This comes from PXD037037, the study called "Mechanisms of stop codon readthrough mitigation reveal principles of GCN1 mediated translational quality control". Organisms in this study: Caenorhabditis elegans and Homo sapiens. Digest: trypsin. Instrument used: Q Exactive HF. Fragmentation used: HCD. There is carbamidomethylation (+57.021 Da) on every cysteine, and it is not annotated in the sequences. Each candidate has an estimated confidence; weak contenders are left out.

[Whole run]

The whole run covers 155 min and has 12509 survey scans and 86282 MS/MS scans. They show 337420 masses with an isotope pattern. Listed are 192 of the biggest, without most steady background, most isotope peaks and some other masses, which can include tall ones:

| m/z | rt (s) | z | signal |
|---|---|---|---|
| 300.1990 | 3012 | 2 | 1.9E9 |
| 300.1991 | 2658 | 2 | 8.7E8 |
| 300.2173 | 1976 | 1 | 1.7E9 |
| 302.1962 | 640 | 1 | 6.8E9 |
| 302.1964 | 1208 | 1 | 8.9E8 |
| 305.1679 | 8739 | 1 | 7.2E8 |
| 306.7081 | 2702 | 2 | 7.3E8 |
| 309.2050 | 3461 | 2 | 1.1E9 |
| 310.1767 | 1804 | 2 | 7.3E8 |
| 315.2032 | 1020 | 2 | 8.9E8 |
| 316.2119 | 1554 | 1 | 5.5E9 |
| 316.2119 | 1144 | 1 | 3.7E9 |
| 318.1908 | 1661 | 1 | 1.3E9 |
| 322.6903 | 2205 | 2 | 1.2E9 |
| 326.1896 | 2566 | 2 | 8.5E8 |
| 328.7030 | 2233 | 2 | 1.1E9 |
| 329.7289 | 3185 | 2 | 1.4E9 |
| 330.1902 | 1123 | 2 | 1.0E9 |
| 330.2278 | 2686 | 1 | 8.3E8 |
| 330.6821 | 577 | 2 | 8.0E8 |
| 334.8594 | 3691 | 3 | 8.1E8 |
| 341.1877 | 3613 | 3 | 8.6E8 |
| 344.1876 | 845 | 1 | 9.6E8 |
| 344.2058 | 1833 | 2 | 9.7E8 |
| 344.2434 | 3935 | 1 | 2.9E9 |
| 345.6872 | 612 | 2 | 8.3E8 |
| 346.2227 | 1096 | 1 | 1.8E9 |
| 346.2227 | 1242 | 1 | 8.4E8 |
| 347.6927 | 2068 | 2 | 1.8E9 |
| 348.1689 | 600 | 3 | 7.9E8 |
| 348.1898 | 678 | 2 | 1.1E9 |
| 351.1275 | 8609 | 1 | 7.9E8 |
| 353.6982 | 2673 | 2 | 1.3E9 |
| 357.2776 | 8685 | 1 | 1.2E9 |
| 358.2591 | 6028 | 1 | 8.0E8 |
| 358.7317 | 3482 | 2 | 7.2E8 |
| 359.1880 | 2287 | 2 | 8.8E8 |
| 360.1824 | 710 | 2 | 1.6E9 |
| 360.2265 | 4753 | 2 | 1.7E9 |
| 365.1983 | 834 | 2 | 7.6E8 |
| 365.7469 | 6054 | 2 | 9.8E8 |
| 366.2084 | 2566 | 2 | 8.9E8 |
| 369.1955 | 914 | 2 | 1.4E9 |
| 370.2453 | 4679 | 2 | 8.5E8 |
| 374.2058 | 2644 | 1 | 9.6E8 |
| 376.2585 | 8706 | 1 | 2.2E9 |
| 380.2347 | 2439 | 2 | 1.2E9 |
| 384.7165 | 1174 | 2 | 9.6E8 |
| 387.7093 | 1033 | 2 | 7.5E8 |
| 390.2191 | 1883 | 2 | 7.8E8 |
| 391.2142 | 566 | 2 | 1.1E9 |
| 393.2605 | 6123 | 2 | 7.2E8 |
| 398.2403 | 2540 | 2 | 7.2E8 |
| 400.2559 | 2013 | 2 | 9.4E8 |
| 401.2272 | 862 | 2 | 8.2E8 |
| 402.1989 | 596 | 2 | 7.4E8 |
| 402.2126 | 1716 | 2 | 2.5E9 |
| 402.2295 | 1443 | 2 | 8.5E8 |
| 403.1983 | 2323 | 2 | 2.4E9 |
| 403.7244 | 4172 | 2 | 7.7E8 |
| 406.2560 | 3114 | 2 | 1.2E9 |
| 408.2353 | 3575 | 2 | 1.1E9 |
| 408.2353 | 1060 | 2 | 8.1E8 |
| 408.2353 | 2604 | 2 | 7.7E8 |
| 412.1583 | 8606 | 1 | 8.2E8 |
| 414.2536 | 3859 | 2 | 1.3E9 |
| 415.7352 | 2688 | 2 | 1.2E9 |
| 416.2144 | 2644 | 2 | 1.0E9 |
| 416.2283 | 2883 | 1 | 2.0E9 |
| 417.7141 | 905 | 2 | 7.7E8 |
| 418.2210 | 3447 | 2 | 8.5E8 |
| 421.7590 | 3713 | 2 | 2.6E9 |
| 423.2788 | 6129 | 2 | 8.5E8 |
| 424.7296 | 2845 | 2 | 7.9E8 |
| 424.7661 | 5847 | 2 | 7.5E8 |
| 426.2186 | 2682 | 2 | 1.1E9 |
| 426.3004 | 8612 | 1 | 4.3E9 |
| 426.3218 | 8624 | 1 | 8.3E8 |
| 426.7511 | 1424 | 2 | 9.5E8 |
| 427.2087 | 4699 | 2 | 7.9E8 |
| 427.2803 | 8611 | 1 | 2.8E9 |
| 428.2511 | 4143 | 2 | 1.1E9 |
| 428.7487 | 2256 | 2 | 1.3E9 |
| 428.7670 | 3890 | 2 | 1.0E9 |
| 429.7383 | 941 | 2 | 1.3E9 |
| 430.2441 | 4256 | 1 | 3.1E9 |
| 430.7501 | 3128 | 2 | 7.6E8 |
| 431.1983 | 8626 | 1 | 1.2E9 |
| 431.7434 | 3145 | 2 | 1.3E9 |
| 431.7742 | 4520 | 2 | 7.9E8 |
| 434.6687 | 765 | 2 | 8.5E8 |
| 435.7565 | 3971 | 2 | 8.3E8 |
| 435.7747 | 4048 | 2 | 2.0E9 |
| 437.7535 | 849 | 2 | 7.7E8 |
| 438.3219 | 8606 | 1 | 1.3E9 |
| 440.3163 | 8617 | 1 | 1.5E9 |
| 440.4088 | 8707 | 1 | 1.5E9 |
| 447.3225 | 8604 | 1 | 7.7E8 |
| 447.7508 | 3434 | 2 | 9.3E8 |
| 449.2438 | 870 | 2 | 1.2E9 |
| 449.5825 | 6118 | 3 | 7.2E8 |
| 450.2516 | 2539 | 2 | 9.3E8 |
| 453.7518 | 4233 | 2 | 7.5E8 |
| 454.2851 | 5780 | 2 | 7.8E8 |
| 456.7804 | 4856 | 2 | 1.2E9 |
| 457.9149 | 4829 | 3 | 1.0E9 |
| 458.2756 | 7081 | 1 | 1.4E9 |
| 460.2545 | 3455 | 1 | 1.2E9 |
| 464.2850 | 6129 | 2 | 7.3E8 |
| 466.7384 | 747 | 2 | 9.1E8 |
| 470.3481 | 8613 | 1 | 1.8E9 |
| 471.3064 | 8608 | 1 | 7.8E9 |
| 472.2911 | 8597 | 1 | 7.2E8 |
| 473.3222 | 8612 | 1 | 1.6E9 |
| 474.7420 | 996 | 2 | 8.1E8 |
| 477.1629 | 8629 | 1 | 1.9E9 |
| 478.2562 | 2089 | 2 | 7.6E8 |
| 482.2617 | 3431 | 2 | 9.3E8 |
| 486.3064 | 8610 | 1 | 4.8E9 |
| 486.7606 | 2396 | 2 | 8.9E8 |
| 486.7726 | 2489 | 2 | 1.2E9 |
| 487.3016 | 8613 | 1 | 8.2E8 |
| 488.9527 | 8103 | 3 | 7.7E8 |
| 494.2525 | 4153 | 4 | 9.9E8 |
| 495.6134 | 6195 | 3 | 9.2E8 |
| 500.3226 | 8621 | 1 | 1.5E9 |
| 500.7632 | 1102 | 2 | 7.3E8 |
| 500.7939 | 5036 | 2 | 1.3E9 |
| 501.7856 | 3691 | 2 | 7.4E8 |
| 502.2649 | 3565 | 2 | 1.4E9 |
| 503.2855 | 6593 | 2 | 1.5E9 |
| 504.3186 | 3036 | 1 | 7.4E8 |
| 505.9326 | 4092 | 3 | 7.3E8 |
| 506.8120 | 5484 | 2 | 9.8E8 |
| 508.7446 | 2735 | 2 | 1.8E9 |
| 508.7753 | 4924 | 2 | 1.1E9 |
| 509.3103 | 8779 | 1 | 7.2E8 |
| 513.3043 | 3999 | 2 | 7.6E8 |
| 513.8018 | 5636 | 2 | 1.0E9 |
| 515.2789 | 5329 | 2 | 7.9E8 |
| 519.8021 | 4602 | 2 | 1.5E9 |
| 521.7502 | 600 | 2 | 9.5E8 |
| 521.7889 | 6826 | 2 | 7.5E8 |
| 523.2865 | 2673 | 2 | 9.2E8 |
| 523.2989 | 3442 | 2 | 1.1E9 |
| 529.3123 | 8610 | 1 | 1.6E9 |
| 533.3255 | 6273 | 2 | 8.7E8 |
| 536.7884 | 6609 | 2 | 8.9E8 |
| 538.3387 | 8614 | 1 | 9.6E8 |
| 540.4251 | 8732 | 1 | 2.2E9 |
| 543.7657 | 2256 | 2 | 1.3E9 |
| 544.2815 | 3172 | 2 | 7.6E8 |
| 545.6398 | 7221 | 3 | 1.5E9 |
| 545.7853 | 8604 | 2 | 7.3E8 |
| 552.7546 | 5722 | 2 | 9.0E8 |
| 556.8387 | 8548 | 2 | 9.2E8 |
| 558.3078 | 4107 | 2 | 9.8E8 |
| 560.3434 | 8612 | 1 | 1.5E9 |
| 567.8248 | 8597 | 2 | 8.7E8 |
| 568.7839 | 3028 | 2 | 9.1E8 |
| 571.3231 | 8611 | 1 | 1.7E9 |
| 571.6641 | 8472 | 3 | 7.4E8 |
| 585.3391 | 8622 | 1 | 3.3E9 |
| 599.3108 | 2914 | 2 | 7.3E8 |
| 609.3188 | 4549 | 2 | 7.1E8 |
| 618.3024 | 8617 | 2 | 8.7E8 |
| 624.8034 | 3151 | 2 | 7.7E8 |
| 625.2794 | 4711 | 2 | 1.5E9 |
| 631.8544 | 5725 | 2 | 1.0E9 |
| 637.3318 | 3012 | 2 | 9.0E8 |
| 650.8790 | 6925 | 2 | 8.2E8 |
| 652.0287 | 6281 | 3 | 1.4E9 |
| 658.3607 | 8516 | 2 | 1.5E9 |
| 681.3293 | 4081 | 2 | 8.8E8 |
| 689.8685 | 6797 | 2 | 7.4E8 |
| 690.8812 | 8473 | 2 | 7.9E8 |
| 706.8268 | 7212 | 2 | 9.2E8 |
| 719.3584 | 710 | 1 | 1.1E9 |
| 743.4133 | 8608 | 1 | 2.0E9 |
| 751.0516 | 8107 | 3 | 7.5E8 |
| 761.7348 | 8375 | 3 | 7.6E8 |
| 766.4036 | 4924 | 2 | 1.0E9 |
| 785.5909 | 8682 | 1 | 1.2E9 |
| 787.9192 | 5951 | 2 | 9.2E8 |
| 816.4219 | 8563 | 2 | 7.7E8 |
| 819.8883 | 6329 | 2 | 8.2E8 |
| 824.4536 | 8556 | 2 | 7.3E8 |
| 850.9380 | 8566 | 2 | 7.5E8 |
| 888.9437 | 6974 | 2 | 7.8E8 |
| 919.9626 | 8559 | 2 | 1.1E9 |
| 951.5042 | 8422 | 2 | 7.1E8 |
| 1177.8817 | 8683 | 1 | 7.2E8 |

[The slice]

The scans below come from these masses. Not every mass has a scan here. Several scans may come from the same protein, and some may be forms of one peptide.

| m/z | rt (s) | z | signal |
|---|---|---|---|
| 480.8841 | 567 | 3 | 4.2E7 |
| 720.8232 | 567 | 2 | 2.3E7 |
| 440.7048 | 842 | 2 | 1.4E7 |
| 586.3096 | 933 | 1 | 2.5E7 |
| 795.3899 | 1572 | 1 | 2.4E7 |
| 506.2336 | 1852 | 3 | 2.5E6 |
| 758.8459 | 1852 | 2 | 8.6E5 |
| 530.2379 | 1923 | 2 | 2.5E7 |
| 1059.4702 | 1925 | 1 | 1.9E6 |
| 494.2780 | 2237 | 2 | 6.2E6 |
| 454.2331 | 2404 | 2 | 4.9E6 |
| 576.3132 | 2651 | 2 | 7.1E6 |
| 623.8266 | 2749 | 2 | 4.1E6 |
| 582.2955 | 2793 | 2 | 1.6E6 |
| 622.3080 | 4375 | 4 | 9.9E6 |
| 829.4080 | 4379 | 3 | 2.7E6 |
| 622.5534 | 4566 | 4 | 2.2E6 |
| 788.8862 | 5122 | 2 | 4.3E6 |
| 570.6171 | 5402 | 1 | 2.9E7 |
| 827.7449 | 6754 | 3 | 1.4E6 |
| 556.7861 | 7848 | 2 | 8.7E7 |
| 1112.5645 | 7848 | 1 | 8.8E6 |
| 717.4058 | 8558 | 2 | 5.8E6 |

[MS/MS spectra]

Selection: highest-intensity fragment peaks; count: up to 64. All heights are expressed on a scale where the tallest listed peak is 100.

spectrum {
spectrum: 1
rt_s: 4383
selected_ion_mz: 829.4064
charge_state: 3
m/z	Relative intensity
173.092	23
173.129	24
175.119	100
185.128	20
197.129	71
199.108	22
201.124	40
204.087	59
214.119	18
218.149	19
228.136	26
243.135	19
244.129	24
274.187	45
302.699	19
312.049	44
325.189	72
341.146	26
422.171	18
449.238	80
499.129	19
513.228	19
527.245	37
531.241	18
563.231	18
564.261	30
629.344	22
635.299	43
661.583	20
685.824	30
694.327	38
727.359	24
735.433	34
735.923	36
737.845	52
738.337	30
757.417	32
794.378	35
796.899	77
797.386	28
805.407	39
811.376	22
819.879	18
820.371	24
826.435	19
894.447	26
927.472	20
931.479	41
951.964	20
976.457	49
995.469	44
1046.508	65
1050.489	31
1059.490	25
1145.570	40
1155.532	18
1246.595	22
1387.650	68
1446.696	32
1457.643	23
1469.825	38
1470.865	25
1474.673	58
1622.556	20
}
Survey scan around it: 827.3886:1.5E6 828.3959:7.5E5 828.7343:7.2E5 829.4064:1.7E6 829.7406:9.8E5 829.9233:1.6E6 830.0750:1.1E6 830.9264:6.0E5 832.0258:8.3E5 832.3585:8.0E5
Fragment matches:
* 175.119 = y1 +R
* 449.238 = y3 +HH
* 564.261 = y4 +D
* 635.299 = y5 +A
* 805.407 = y7 +GL
* 976.457 = y9 +GN
* 1387.650 = y13
* 694.327 = y13++
* 1474.673 = y14 +S
* 737.845 = y14++
* 794.378 = y15++ +I
* 894.447 = y17++ +TV
* 951.964 = y18++ +D
* 995.469 = y19++ +S
* 1059.490 = y20++ +Q
* 173.092 = b2 +TA
* 685.824 = y13-NH3++
* 1457.643 = y14-NH3
* 1050.489 = y20-H2O++
* 325.189 = internal PVQ
* 341.146 = internal PEN
* 527.245 = internal PVQSD
Potential peptides:
1. TAPVQSDTVISPENAGNGLADHHR [confident]

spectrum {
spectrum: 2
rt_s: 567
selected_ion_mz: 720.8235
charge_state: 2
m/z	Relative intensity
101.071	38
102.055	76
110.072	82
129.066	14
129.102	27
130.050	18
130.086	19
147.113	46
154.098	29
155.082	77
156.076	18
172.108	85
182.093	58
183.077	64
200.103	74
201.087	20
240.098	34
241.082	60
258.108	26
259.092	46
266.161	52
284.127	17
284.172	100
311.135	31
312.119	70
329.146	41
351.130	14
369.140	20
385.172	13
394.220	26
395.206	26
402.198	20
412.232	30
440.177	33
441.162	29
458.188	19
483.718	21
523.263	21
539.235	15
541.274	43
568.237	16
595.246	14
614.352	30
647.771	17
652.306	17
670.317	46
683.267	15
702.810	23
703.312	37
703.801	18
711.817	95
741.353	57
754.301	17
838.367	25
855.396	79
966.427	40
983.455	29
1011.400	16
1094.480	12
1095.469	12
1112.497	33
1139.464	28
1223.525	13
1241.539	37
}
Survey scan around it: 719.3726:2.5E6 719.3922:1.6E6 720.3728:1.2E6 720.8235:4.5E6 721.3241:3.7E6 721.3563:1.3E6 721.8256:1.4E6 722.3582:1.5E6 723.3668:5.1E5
Fragment matches:
* 147.113 = y1 +K
* 284.172 = y2 +H
* 412.232 = y3 +Q
* 541.274 = y4 +E
* 670.317 = y5 +E
* 741.353 = y6 +A
* 855.396 = y7 +N
* 983.455 = y8 +Q
* 1112.497 = y9 +E
* 1241.539 = y10 +E
* 200.103 = b2 +QA
* 329.146 = b3 +E
* 458.188 = b4 +E
* 647.771 = b11++
* 129.102 = y1-H2O
* 130.086 = y1-NH3
* 266.161 = y2-H2O
* 394.220 = y3-H2O
* 395.206 = y3-NH3
* 523.263 = y4-H2O
* 652.306 = y5-H2O
* 838.367 = y7-NH3
* 966.427 = y8-NH3
* 483.718 = y8-NH3++
* 1094.480 = y9-H2O
* 1095.469 = y9-NH3
* 1223.525 = y10-H2O
* 182.093 = b2-H2O
* 183.077 = b2-NH3
* 311.135 = b3-H2O
* 312.119 = b3-NH3
* 440.177 = b4-H2O
* 441.162 = b4-NH3
* 568.237 = b5-H2O
* 683.267 = b6-NH3
* 754.301 = b7-NH3
* 1011.400 = b9-H2O
* 1139.464 = b10-H2O
* 101.071 = a1
* 172.108 = a2
* 711.817 = precursor-H2O++
* 201.087 = internal AE
* 240.098 = internal EQ-H2O
* 241.082 = internal EE-H2O
* 258.108 = internal EQ
* 259.092 = internal EE
* 102.055 = E immonium
* 110.072 = H immonium
Potential peptides:
1. QAEEQNAEEQHK [confident]

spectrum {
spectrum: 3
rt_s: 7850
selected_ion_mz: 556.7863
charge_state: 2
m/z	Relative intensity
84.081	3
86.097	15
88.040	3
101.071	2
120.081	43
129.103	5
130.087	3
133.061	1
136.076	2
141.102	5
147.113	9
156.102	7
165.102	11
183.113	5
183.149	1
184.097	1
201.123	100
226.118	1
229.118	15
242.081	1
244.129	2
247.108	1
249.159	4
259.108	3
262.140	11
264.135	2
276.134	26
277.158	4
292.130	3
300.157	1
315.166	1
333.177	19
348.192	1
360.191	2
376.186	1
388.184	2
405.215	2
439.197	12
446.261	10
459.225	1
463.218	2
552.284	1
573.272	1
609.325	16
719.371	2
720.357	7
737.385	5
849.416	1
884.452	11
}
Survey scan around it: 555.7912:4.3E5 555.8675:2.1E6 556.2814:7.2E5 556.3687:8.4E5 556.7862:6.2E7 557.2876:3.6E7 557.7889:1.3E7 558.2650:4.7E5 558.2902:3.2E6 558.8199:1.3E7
Fragment matches:
* 147.113 = y1 +K
* 262.140 = y2 +D
* 333.177 = y3 +A
* 446.261 = y4 +I
* 609.325 = y5 +Y
* 737.385 = y6 +Q
* 884.452 = y7 +F
* 229.118 = b2 +DI
* 376.186 = b3 +F
* 129.103 = y1-H2O
* 130.087 = y1-NH3
* 244.129 = y2-H2O
* 315.166 = y3-H2O
* 719.371 = y6-H2O
* 720.357 = y6-NH3
* 360.191 = y6-H2O++
* 88.040 = a1
* 201.123 = a2
* 348.192 = a3
* 264.135 = internal QY-CO
* 276.134 = internal FQ
* 292.130 = internal QY
* 300.157 = internal IAD
* 405.215 = internal QYI
* 439.197 = internal FQY
* 463.218 = internal YIAD
* 552.284 = internal IFQY
* 84.081 = K-NH3 immonium
* 86.097 = L/I immonium
* 101.071 = Q immonium
* 120.081 = F immonium
* 136.076 = Y immonium
Potential peptides:
1. DIFQYIADK [confident]

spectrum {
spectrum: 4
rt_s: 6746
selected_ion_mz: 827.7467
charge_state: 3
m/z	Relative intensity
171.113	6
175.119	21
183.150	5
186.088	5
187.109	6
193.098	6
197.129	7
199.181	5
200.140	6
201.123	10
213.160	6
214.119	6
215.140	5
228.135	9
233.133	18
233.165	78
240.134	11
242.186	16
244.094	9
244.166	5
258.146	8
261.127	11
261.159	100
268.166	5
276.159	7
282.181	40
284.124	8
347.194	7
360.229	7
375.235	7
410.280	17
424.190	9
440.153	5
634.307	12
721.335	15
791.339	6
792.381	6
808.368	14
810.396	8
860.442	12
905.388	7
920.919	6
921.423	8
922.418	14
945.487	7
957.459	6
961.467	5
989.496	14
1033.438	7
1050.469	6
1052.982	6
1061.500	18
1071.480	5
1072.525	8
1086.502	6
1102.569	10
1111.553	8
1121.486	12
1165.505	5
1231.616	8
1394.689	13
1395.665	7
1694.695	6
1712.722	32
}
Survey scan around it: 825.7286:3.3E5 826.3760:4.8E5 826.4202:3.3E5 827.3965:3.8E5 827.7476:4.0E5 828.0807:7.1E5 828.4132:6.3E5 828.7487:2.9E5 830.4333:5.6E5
Fragment matches:
* 276.159 = y2 +EK
* 347.194 = y3 +A
* 634.307 = y6 +GTE
* 721.335 = y7 +S
* 808.368 = y8 +S
* 922.418 = y9 +N
* 1050.469 = y10 +Q
* 1165.505 = y11 +D
* 1712.722 = y16
* 920.919 = y17++ +K
* 1061.500 = y20++ +PAL
* 261.159 = b2 +IF
* 360.229 = b3 +V
* 258.146 = y2-H2O
* 791.339 = y8-NH3
* 905.388 = y9-NH3
* 1033.438 = y10-NH3
* 1694.695 = y16-H2O
* 1052.982 = y20-NH3++
* 233.165 = a2
* 197.129 = internal VP
* 242.186 = internal LK
* 244.094 = internal DQ
* 268.166 = internal VPA
* 282.181 = internal PAL
* 410.280 = internal PALK
* 921.423 = y17++ isotope
Potential peptides:
1. IFVPALKPTSDFDQNSSGTEAEK [confident]

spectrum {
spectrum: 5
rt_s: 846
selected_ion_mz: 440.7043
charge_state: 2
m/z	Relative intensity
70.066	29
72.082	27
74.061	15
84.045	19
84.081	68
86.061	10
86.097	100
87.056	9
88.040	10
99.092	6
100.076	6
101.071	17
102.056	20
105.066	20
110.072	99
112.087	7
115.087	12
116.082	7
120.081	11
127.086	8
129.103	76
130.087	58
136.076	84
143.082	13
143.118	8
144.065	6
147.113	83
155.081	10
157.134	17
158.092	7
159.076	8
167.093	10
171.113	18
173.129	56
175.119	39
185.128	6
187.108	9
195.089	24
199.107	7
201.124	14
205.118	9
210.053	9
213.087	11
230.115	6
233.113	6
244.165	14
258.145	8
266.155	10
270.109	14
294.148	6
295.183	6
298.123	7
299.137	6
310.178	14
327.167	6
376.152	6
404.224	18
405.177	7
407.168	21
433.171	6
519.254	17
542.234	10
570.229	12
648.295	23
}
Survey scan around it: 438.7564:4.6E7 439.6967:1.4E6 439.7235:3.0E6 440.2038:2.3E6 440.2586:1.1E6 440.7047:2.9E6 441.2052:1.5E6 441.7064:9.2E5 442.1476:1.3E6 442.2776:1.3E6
Fragment matches:
* 147.113 = y1 +K
* 310.178 = y2 +Y
* 195.089 = b2 +HG
* 407.168 = b4 +PD
* 570.229 = b5 +Y
* 129.103 = y1-H2O
* 130.087 = y1-NH3
* 167.093 = a2
* 542.234 = a5
* 270.109 = internal GPD
* 376.152 = internal PDY
* 433.171 = internal GPDY
* 70.066 = P immonium
* 84.081 = K-NH3 immonium
* 88.040 = D immonium
* 110.072 = H immonium
* 136.076 = Y immonium
Potential peptides:
1. HGPDYYK at M+1 [fairly confident]

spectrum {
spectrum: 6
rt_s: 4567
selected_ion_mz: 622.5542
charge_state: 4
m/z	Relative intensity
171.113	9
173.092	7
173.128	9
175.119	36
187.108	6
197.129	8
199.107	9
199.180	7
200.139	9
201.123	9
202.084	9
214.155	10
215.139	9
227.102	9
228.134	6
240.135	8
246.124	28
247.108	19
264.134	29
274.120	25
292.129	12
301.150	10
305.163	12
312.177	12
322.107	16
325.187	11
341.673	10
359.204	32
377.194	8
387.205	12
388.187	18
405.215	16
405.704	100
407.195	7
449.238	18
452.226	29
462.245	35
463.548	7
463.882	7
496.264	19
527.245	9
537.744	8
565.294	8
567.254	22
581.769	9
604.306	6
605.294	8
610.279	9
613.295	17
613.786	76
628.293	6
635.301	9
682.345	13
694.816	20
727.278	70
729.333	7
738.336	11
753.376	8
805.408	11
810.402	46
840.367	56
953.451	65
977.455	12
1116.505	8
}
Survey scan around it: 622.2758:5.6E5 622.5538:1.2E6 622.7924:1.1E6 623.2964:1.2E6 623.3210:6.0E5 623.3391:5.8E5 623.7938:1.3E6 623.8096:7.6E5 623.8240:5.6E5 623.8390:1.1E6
Against scan 1, this peptide measures about 0.99 Da heavier. Shared peaks include that scan's b2, y1, y3, y5 and y7. Moved by the same mass, divided by the ion's charge: scan 1's y9 to 977.455, y13++ to 694.816, y14++ to 738.336.
Fragment matches:
* 175.119 = y1 +R
* 312.177 = y2 +H
* 449.238 = y3 +H
* 635.301 = y5 +AD
* 805.408 = y7 +GL
* 977.455 = y9 +GN[Deamidated]
* 581.769 = y11++ +NA
* 388.187 = y11+++
* 694.816 = y13++ +PE
* 463.548 = y13+++
* 738.336 = y14++ +S
* 173.092 = b2 +TA
* 274.120 = y4-NH3++
* 729.333 = y14-H2O++
* 463.882 = y13+++ isotope
Potential peptides:
1. TAPVQSDTVISPENAGN[Deamidated]GLADHHR [fairly confident]

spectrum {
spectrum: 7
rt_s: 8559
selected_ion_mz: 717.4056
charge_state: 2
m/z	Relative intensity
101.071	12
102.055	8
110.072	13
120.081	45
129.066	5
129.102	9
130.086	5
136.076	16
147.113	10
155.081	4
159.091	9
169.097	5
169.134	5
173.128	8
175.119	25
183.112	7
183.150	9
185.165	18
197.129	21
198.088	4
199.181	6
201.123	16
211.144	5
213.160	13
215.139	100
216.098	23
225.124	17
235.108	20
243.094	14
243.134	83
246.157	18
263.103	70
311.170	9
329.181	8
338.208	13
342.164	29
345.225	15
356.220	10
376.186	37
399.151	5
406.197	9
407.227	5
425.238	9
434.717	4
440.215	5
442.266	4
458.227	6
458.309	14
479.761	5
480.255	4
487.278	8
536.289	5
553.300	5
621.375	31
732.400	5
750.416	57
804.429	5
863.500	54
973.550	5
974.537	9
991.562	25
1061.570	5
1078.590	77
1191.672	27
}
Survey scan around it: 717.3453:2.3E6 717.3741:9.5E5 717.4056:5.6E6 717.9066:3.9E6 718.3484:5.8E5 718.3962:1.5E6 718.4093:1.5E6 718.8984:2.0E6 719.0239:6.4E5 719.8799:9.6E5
Fragment matches:
* 175.119 = y1 +R
* 246.157 = y2 +A
* 345.225 = y3 +V
* 458.309 = y4 +L
* 621.375 = y5 +Y
* 750.416 = y6 +E
* 863.500 = y7 +I
* 991.562 = y8 +Q
* 1078.590 = y9 +S
* 1191.672 = y10 +L
* 243.134 = b2 +EL
* 356.220 = b3 +L
* 732.400 = y6-H2O
* 973.550 = y8-H2O
* 974.537 = y8-NH3
* 487.278 = y8-H2O++
* 1061.570 = y9-NH3
* 225.124 = b2-H2O
* 338.208 = b3-H2O
* 425.238 = b4-H2O
* 553.300 = b5-H2O
* 102.055 = a1
* 215.139 = a2
* 173.128 = internal LS-CO
* 183.112 = internal LS-H2O
* 185.165 = internal LV-CO
* 198.088 = internal SQ-H2O
* 201.123 = internal LS
* 213.160 = internal LV
* 216.098 = internal SQ
* 311.170 = internal LSQ-H2O
* 329.181 = internal LSQ
* 406.197 = internal IEY
* 442.266 = internal LLSQ
* 458.227 = internal SQIE
* 101.071 = Q immonium
* 136.076 = Y immonium
Potential peptides:
1. ELLSQIEYLVAR [confident]

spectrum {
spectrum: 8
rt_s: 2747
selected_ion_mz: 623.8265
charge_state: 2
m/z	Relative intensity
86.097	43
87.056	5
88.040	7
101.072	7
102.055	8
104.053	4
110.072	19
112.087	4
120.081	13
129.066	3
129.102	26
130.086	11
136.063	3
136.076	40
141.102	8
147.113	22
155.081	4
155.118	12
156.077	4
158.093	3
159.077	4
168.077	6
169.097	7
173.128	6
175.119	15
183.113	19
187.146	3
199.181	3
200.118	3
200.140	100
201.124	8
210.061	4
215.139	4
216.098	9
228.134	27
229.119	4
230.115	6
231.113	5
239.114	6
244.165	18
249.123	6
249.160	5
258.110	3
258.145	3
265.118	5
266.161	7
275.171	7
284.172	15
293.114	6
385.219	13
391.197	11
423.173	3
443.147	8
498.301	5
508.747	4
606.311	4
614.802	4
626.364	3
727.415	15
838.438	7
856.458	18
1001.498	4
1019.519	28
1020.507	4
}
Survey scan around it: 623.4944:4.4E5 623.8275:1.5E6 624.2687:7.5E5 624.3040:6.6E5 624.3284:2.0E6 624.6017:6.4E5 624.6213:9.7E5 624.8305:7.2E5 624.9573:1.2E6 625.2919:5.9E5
Fragment matches:
* 147.113 = y1 +K
* 284.172 = y2 +H
* 385.219 = y3 +T
* 498.301 = y4 +L
* 626.364 = y5 +Q
* 727.415 = y6 +T
* 856.458 = y7 +E
* 1019.519 = y8 +Y
* 228.134 = b2 +NL
* 391.197 = b3 +Y
* 129.102 = y1-H2O
* 130.086 = y1-NH3
* 266.161 = y2-H2O
* 838.438 = y7-H2O
* 1001.498 = y8-H2O
* 87.056 = a1
* 200.140 = a2
* 187.146 = internal LT-CO
* 215.139 = internal LT
* 230.115 = internal TQ
* 239.114 = internal TH
* 265.118 = internal YE-CO
* 293.114 = internal YE
* 86.097 = L/I immonium
* 101.072 = Q immonium
* 102.055 = E immonium
* 110.072 = H immonium
* 136.076 = Y immonium
Potential peptides:
1. NLYETQLTHK [confident]

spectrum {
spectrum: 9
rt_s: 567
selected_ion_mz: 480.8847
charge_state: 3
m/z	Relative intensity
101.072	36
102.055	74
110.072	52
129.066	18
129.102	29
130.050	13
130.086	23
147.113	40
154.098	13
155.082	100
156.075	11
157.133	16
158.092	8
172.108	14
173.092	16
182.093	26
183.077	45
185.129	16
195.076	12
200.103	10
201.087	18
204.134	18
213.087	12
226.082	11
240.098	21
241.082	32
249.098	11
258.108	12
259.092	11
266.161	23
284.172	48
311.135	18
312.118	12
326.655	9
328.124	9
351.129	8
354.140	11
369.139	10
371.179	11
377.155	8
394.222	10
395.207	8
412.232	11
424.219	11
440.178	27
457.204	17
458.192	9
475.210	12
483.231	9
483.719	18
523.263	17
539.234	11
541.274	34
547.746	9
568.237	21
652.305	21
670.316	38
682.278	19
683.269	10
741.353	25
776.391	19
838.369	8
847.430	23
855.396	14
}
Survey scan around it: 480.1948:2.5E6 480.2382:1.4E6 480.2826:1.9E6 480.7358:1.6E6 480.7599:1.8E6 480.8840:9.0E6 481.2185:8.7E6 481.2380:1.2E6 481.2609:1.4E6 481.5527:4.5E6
The same neutral mass as scan 2, at another charge and at about the same time. Shared peaks include that scan's b4, y1, y2, y3, y4, y5, y6 and y7.
Fragment matches:
* 147.113 = y1 +K
* 284.172 = y2 +H
* 412.232 = y3 +Q
* 541.274 = y4 +E
* 670.316 = y5 +E
* 741.353 = y6 +A
* 371.179 = y6++
* 855.396 = y7 +N
* 200.103 = b2 +QA
* 458.192 = b4 +EE
* 129.102 = y1-H2O
* 130.086 = y1-NH3
* 266.161 = y2-H2O
* 394.222 = y3-H2O
* 395.207 = y3-NH3
* 523.263 = y4-H2O
* 652.305 = y5-H2O
* 326.655 = y5-H2O++
* 838.369 = y7-NH3
* 483.719 = y8-NH3++
* 547.746 = y9-H2O++
* 182.093 = b2-H2O
* 183.077 = b2-NH3
* 311.135 = b3-H2O
* 312.118 = b3-NH3
* 440.178 = b4-H2O
* 568.237 = b5-H2O
* 682.278 = b6-H2O
* 683.269 = b6-NH3
* 101.072 = a1
* 172.108 = a2
* 475.210 = precursor-NH3+++
* 173.092 = internal AE-CO
* 201.087 = internal AE
* 240.098 = internal EQ-H2O
* 241.082 = internal EE-H2O
* 258.108 = internal EQ
* 259.092 = internal EE
* 102.055 = E immonium
* 110.072 = H immonium
Potential peptides:
1. QAEEQNAEEQHK [confident]

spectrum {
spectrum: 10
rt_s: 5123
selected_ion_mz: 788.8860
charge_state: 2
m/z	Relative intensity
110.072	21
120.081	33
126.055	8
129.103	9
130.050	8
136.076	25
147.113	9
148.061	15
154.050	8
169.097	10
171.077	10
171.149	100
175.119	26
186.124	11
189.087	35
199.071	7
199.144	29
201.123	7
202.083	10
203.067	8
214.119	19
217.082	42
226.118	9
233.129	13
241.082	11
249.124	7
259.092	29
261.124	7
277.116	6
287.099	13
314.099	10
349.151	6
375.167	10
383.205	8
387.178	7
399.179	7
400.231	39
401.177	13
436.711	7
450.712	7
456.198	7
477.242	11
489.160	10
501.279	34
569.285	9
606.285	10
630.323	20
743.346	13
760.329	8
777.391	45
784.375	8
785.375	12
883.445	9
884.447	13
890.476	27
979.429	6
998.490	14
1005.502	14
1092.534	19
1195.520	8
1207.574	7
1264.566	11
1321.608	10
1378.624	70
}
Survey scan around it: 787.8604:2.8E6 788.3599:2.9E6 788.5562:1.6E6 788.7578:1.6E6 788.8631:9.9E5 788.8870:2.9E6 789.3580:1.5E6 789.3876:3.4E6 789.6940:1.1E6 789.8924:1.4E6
Fragment matches:
* 175.119 = y1 +R
* 400.231 = y3 +PQ
* 501.279 = y4 +T
* 630.323 = y5 +E
* 777.391 = y6 +F
* 890.476 = y7 +I
* 1005.502 = y8 +D
* 1092.534 = y9 +S
* 1321.608 = y12 +GGD
* 1378.624 = y13 +G
* 199.144 = b2 +VV
* 383.205 = y3-NH3
* 171.149 = a2
* 203.067 = internal DS
* 214.119 = internal VGG
* 226.118 = internal PQ
* 249.124 = internal FE-CO
* 277.116 = internal FE
* 287.099 = internal GGGD
* 120.081 = F immonium
Potential peptides:
1. VVGGGDSDIFETPQR [confident]

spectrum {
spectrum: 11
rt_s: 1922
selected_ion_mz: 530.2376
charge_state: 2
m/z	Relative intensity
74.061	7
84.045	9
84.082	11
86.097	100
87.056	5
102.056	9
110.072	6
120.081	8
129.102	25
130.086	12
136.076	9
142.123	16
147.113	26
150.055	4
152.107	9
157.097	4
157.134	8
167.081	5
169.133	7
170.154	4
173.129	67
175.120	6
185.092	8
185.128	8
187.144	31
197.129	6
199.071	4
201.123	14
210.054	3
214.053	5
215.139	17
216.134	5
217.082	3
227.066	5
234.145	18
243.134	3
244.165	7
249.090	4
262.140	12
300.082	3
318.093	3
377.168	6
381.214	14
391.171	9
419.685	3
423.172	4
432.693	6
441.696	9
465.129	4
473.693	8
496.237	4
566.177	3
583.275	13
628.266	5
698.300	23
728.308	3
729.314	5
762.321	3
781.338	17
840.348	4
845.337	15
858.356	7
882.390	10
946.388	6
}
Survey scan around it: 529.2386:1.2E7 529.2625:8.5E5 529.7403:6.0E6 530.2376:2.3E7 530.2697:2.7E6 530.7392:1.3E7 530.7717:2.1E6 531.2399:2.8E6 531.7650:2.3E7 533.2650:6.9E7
Fragment matches:
* 147.113 = y1 +K
* 234.145 = y2 +S
* 381.214 = y3 +F
* 496.237 = y4 +D
* 583.275 = y5 +S
* 698.300 = y6 +D
* 845.337 = y7 +M[Oxidation]
* 423.172 = y7++
* 946.388 = y8 +T
* 473.693 = y8++
* 215.139 = b2 +LT
* 129.102 = y1-H2O
* 130.086 = y1-NH3
* 216.134 = y2-H2O
* 781.338 = y7-CH4SO
* 391.171 = y7-CH4SO++
* 882.390 = y8-CH4SO
* 441.696 = y8-CH4SO++
* 197.129 = b2-H2O
* 187.144 = a2
* 249.090 = internal TM[Oxidation]
* 300.082 = internal DSD-H2O
* 318.093 = internal DSD
* 465.129 = internal M[Oxidation]DSD
* 74.061 = T immonium
* 84.082 = K-NH3 immonium
* 86.097 = L/I immonium
* 120.081 = F immonium
Potential peptides:
1. LTM[Oxidation]DSDFSK [confident]

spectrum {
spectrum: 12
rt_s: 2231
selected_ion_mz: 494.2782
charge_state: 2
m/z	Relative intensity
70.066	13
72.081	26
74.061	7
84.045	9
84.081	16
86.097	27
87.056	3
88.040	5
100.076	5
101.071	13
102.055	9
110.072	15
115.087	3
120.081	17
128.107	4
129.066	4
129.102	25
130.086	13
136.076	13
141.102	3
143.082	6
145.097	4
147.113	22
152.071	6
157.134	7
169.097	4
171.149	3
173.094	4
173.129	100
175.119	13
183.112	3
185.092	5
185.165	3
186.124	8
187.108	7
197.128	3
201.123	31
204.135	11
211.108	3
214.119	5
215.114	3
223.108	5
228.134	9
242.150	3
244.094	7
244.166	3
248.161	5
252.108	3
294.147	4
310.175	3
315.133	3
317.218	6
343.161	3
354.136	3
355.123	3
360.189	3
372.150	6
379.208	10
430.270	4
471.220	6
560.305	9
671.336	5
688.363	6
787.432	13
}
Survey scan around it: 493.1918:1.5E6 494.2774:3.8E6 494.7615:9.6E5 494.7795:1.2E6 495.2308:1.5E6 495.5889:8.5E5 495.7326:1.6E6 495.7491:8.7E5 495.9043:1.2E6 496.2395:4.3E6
Fragment matches:
* 147.113 = y1 +K
* 204.135 = y2 +G
* 317.218 = y3 +I
* 560.305 = y5 +DQ
* 688.363 = y6 +Q
* 787.432 = y7 +V
* 201.123 = b2 +TV
* 671.336 = b6
* 129.102 = y1-H2O
* 130.086 = y1-NH3
* 186.124 = y2-H2O
* 187.108 = y2-NH3
* 183.112 = b2-H2O
* 74.061 = a1
* 173.129 = a2
* 228.134 = internal VQ
* 242.150 = internal QI
* 244.094 = internal QD
* 343.161 = internal VQD
* 372.150 = internal QDQ
* 471.220 = internal VQDQ
* 72.081 = V immonium
* 84.045 = Q-NH3 immonium
* 84.081 = K-NH3 immonium
* 86.097 = L/I immonium
* 88.040 = D immonium
* 101.071 = Q immonium
Potential peptides:
1. TVVQDQIGK [confident]

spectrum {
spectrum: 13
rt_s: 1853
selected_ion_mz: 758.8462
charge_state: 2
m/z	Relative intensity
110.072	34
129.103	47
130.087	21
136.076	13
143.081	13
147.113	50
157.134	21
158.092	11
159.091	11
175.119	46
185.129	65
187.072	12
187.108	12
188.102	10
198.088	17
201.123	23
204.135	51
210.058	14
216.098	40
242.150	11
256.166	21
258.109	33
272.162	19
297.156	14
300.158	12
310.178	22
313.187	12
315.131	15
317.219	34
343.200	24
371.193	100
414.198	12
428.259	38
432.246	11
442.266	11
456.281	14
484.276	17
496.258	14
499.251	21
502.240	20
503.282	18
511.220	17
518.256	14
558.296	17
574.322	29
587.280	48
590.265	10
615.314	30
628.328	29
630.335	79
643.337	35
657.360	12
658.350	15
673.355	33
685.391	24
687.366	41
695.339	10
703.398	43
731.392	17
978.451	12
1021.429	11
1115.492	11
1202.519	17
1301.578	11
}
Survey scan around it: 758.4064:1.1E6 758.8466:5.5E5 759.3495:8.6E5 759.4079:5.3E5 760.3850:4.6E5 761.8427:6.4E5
Fragment matches:
* 147.113 = y1 +K
* 310.178 = y2 +Y
* 496.258 = y3 +W
* 978.451 = y7
* 1115.492 = y8 +H
* 1202.519 = y9 +S
* 1301.578 = y10 +V
* 216.098 = b2 +NT
* 1021.429 = b9
* 511.220 = b9++
* 129.103 = y1-H2O
* 130.087 = y1-NH3
* 198.088 = b2-H2O
* 297.156 = b3-H2O
* 188.102 = a2
* 110.072 = H immonium
* 136.076 = Y immonium
* 159.091 = W immonium
Potential peptides:
1. NTVSHETHDWYK [confident]

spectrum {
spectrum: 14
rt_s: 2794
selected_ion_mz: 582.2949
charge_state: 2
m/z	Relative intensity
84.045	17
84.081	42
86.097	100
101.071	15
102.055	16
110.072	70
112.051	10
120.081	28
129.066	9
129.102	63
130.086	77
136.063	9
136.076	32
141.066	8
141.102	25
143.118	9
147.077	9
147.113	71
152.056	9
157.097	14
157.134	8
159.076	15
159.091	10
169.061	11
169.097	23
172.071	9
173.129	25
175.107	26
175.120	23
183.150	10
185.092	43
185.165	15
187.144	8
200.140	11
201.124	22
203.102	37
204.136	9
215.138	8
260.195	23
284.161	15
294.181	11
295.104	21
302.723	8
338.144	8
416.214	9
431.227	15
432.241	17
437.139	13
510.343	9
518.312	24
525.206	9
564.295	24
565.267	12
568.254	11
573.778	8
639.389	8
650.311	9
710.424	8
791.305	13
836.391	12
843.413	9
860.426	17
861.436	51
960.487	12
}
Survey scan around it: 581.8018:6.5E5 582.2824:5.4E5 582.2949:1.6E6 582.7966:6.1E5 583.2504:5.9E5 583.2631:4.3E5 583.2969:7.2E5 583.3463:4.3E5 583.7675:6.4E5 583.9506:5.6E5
Fragment matches:
* 147.113 = y1 +K
* 260.195 = y2 +L
* 510.343 = y4 +HI
* 639.389 = y5 +E
* 710.424 = y6 +A
* 169.061 = b2 +[Gln->pyro-Glu]-QG
* 525.206 = b6
* 791.305 = b8 +EH
* 129.102 = y1-H2O
* 130.086 = y1-NH3
* 437.139 = b5-NH3
* 84.045 = a1
* 141.066 = a2
* 573.778 = precursor-NH3++
* 338.144 = internal AEH
* 84.081 = K-NH3 immonium
* 86.097 = L/I immonium
* 101.071 = Q immonium
* 102.055 = E immonium
* 110.072 = H immonium
Potential peptides:
1. [Gln->pyro-Glu]-QGGNNAEHILK [confident]

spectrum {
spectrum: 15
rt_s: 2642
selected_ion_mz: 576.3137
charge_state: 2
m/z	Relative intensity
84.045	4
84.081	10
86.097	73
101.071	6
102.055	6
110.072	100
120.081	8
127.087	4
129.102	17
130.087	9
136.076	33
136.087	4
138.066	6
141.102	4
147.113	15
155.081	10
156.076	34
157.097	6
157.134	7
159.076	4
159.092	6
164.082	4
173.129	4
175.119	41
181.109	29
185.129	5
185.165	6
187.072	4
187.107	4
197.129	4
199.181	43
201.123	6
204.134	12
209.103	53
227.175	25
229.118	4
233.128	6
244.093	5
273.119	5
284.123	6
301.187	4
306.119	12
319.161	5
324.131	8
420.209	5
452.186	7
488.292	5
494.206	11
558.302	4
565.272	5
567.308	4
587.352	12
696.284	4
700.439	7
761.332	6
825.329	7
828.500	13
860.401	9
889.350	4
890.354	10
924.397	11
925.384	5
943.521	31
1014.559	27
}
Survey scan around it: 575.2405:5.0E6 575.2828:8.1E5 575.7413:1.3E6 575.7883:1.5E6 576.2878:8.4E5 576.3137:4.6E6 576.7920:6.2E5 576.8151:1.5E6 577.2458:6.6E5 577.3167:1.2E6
Fragment matches:
* 175.119 = y1 +R
* 587.352 = y5
* 700.439 = y6 +I
* 828.500 = y7 +Q
* 943.521 = y8 +D
* 1014.559 = y9 +A
* 209.103 = b2 +HA
* 324.131 = b3 +D
* 452.186 = b4 +Q
* 565.272 = b5 +I
* 273.119 = y2-NH3
* 306.119 = b3-H2O
* 181.109 = a2
* 567.308 = precursor-H2O++
* 159.076 = internal AD-CO
* 187.072 = internal AD
* 244.093 = internal DQ
* 84.045 = Q-NH3 immonium
* 86.097 = L/I immonium
* 101.071 = Q immonium
* 110.072 = H immonium
Potential peptides:
1. HADQIVVVDR [confident]

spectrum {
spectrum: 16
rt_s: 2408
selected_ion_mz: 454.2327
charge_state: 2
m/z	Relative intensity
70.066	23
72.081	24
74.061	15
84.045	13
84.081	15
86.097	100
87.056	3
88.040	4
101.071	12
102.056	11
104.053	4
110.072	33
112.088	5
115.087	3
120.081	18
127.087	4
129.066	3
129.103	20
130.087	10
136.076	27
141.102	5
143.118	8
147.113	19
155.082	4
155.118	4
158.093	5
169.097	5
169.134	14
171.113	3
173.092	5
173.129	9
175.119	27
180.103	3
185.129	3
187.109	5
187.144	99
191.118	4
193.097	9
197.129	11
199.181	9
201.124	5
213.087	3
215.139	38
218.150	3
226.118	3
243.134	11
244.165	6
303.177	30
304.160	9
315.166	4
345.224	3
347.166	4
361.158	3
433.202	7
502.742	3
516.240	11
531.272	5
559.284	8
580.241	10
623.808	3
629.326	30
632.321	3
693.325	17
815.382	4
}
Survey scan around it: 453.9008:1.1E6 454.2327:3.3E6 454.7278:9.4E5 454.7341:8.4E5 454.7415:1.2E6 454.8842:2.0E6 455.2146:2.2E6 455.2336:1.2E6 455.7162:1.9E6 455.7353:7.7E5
Fragment matches:
* 175.119 = y1 +R
* 304.160 = y2 +E
* 433.202 = y3 +E
* 580.241 = y4 +M[Oxidation]
* 693.325 = y5 +L
* 347.166 = y5++
* 215.139 = b2 +TL
* 158.093 = y1-NH3
* 516.240 = y4-CH4SO
* 629.326 = y5-CH4SO
* 315.166 = y5-CH4SO++
* 197.129 = b2-H2O
* 74.061 = a1
* 187.144 = a2
* 84.045 = E-H2O immonium
* 86.097 = L/I immonium
* 102.056 = E immonium
* 104.053 = M immonium
* 112.088 = R-NH3 immonium
Potential peptides:
1. TLLM[Oxidation]EER [confident]

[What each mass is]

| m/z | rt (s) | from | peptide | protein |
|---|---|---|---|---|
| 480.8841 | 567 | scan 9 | QAEEQNAEEQHK | Si:ch211-1a19.3 (O18092) |
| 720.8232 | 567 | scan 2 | QAEEQNAEEQHK | Si:ch211-1a19.3 (O18092) |
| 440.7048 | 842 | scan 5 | HGPDYYK at M+1 | dsc-4 |
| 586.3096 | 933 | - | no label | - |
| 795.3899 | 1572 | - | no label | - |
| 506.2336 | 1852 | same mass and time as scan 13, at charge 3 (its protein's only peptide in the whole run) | NTVSHETHDWYK | sec-6 (rests on one peptide) |
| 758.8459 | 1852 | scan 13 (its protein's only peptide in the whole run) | NTVSHETHDWYK | sec-6 (rests on one peptide) |
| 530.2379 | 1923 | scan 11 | LTM[Oxidation]DSDFSK | ndab-1 |
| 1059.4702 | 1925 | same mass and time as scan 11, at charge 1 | LTM[Oxidation]DSDFSK | ndab-1 |
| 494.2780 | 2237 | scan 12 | TVVQDQIGK | dsc-4 |
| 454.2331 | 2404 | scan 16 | TLLM[Oxidation]EER | kcc-1 |
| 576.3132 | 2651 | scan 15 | HADQIVVVDR | haf-3 |
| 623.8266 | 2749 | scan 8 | NLYETQLTHK | dsc-4 |
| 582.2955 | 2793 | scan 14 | [Gln->pyro-Glu]-QGGNNAEHILK | dsc-4 |
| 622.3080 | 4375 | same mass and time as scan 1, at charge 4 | TAPVQSDTVISPENAGNGLADHHR | kcc-1 |
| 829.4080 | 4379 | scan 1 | TAPVQSDTVISPENAGNGLADHHR | kcc-1 |
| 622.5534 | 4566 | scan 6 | TAPVQSDTVISPENAGN[Deamidated]GLADHHR | kcc-1 |
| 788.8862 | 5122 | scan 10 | VVGGGDSDIFETPQR | C01B4.7 |
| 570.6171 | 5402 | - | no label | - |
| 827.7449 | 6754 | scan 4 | IFVPALKPTSDFDQNSSGTEAEK | tank-1 |
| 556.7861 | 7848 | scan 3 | DIFQYIADK | ndab-1 |
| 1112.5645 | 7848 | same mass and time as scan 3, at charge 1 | DIFQYIADK | ndab-1 |
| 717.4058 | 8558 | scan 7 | ELLSQIEYLVAR | tank-1 |

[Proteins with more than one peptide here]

- Scans 1, 6 and 16: 2 peptides of K+/Cl-Cotransporter (kcc-1, S6FWN4). These scans cover residues 96-119 and 993-999 of its 1156 residues.
- Scans 3 and 11: 2 peptides of Acyl carrier protein (ndab-1, Q9U241). These scans cover residues 75-83 and 120-128 of its 133 residues.
- Scans 4 and 7: 2 peptides of Poly [ADP-ribose] polymerase tankyrase (tank-1, Q9TXQ1). These scans cover residues 654-665 and 1235-1257 of its 2276 residues.
- Scans 5, 8, 12 and 14: 4 peptides of Microsomal triglyceride transfer protein homolog (dsc-4, G5ECG7). These scans cover residues 33-39, 122-132, 518-527 and 848-856 of its 892 residues.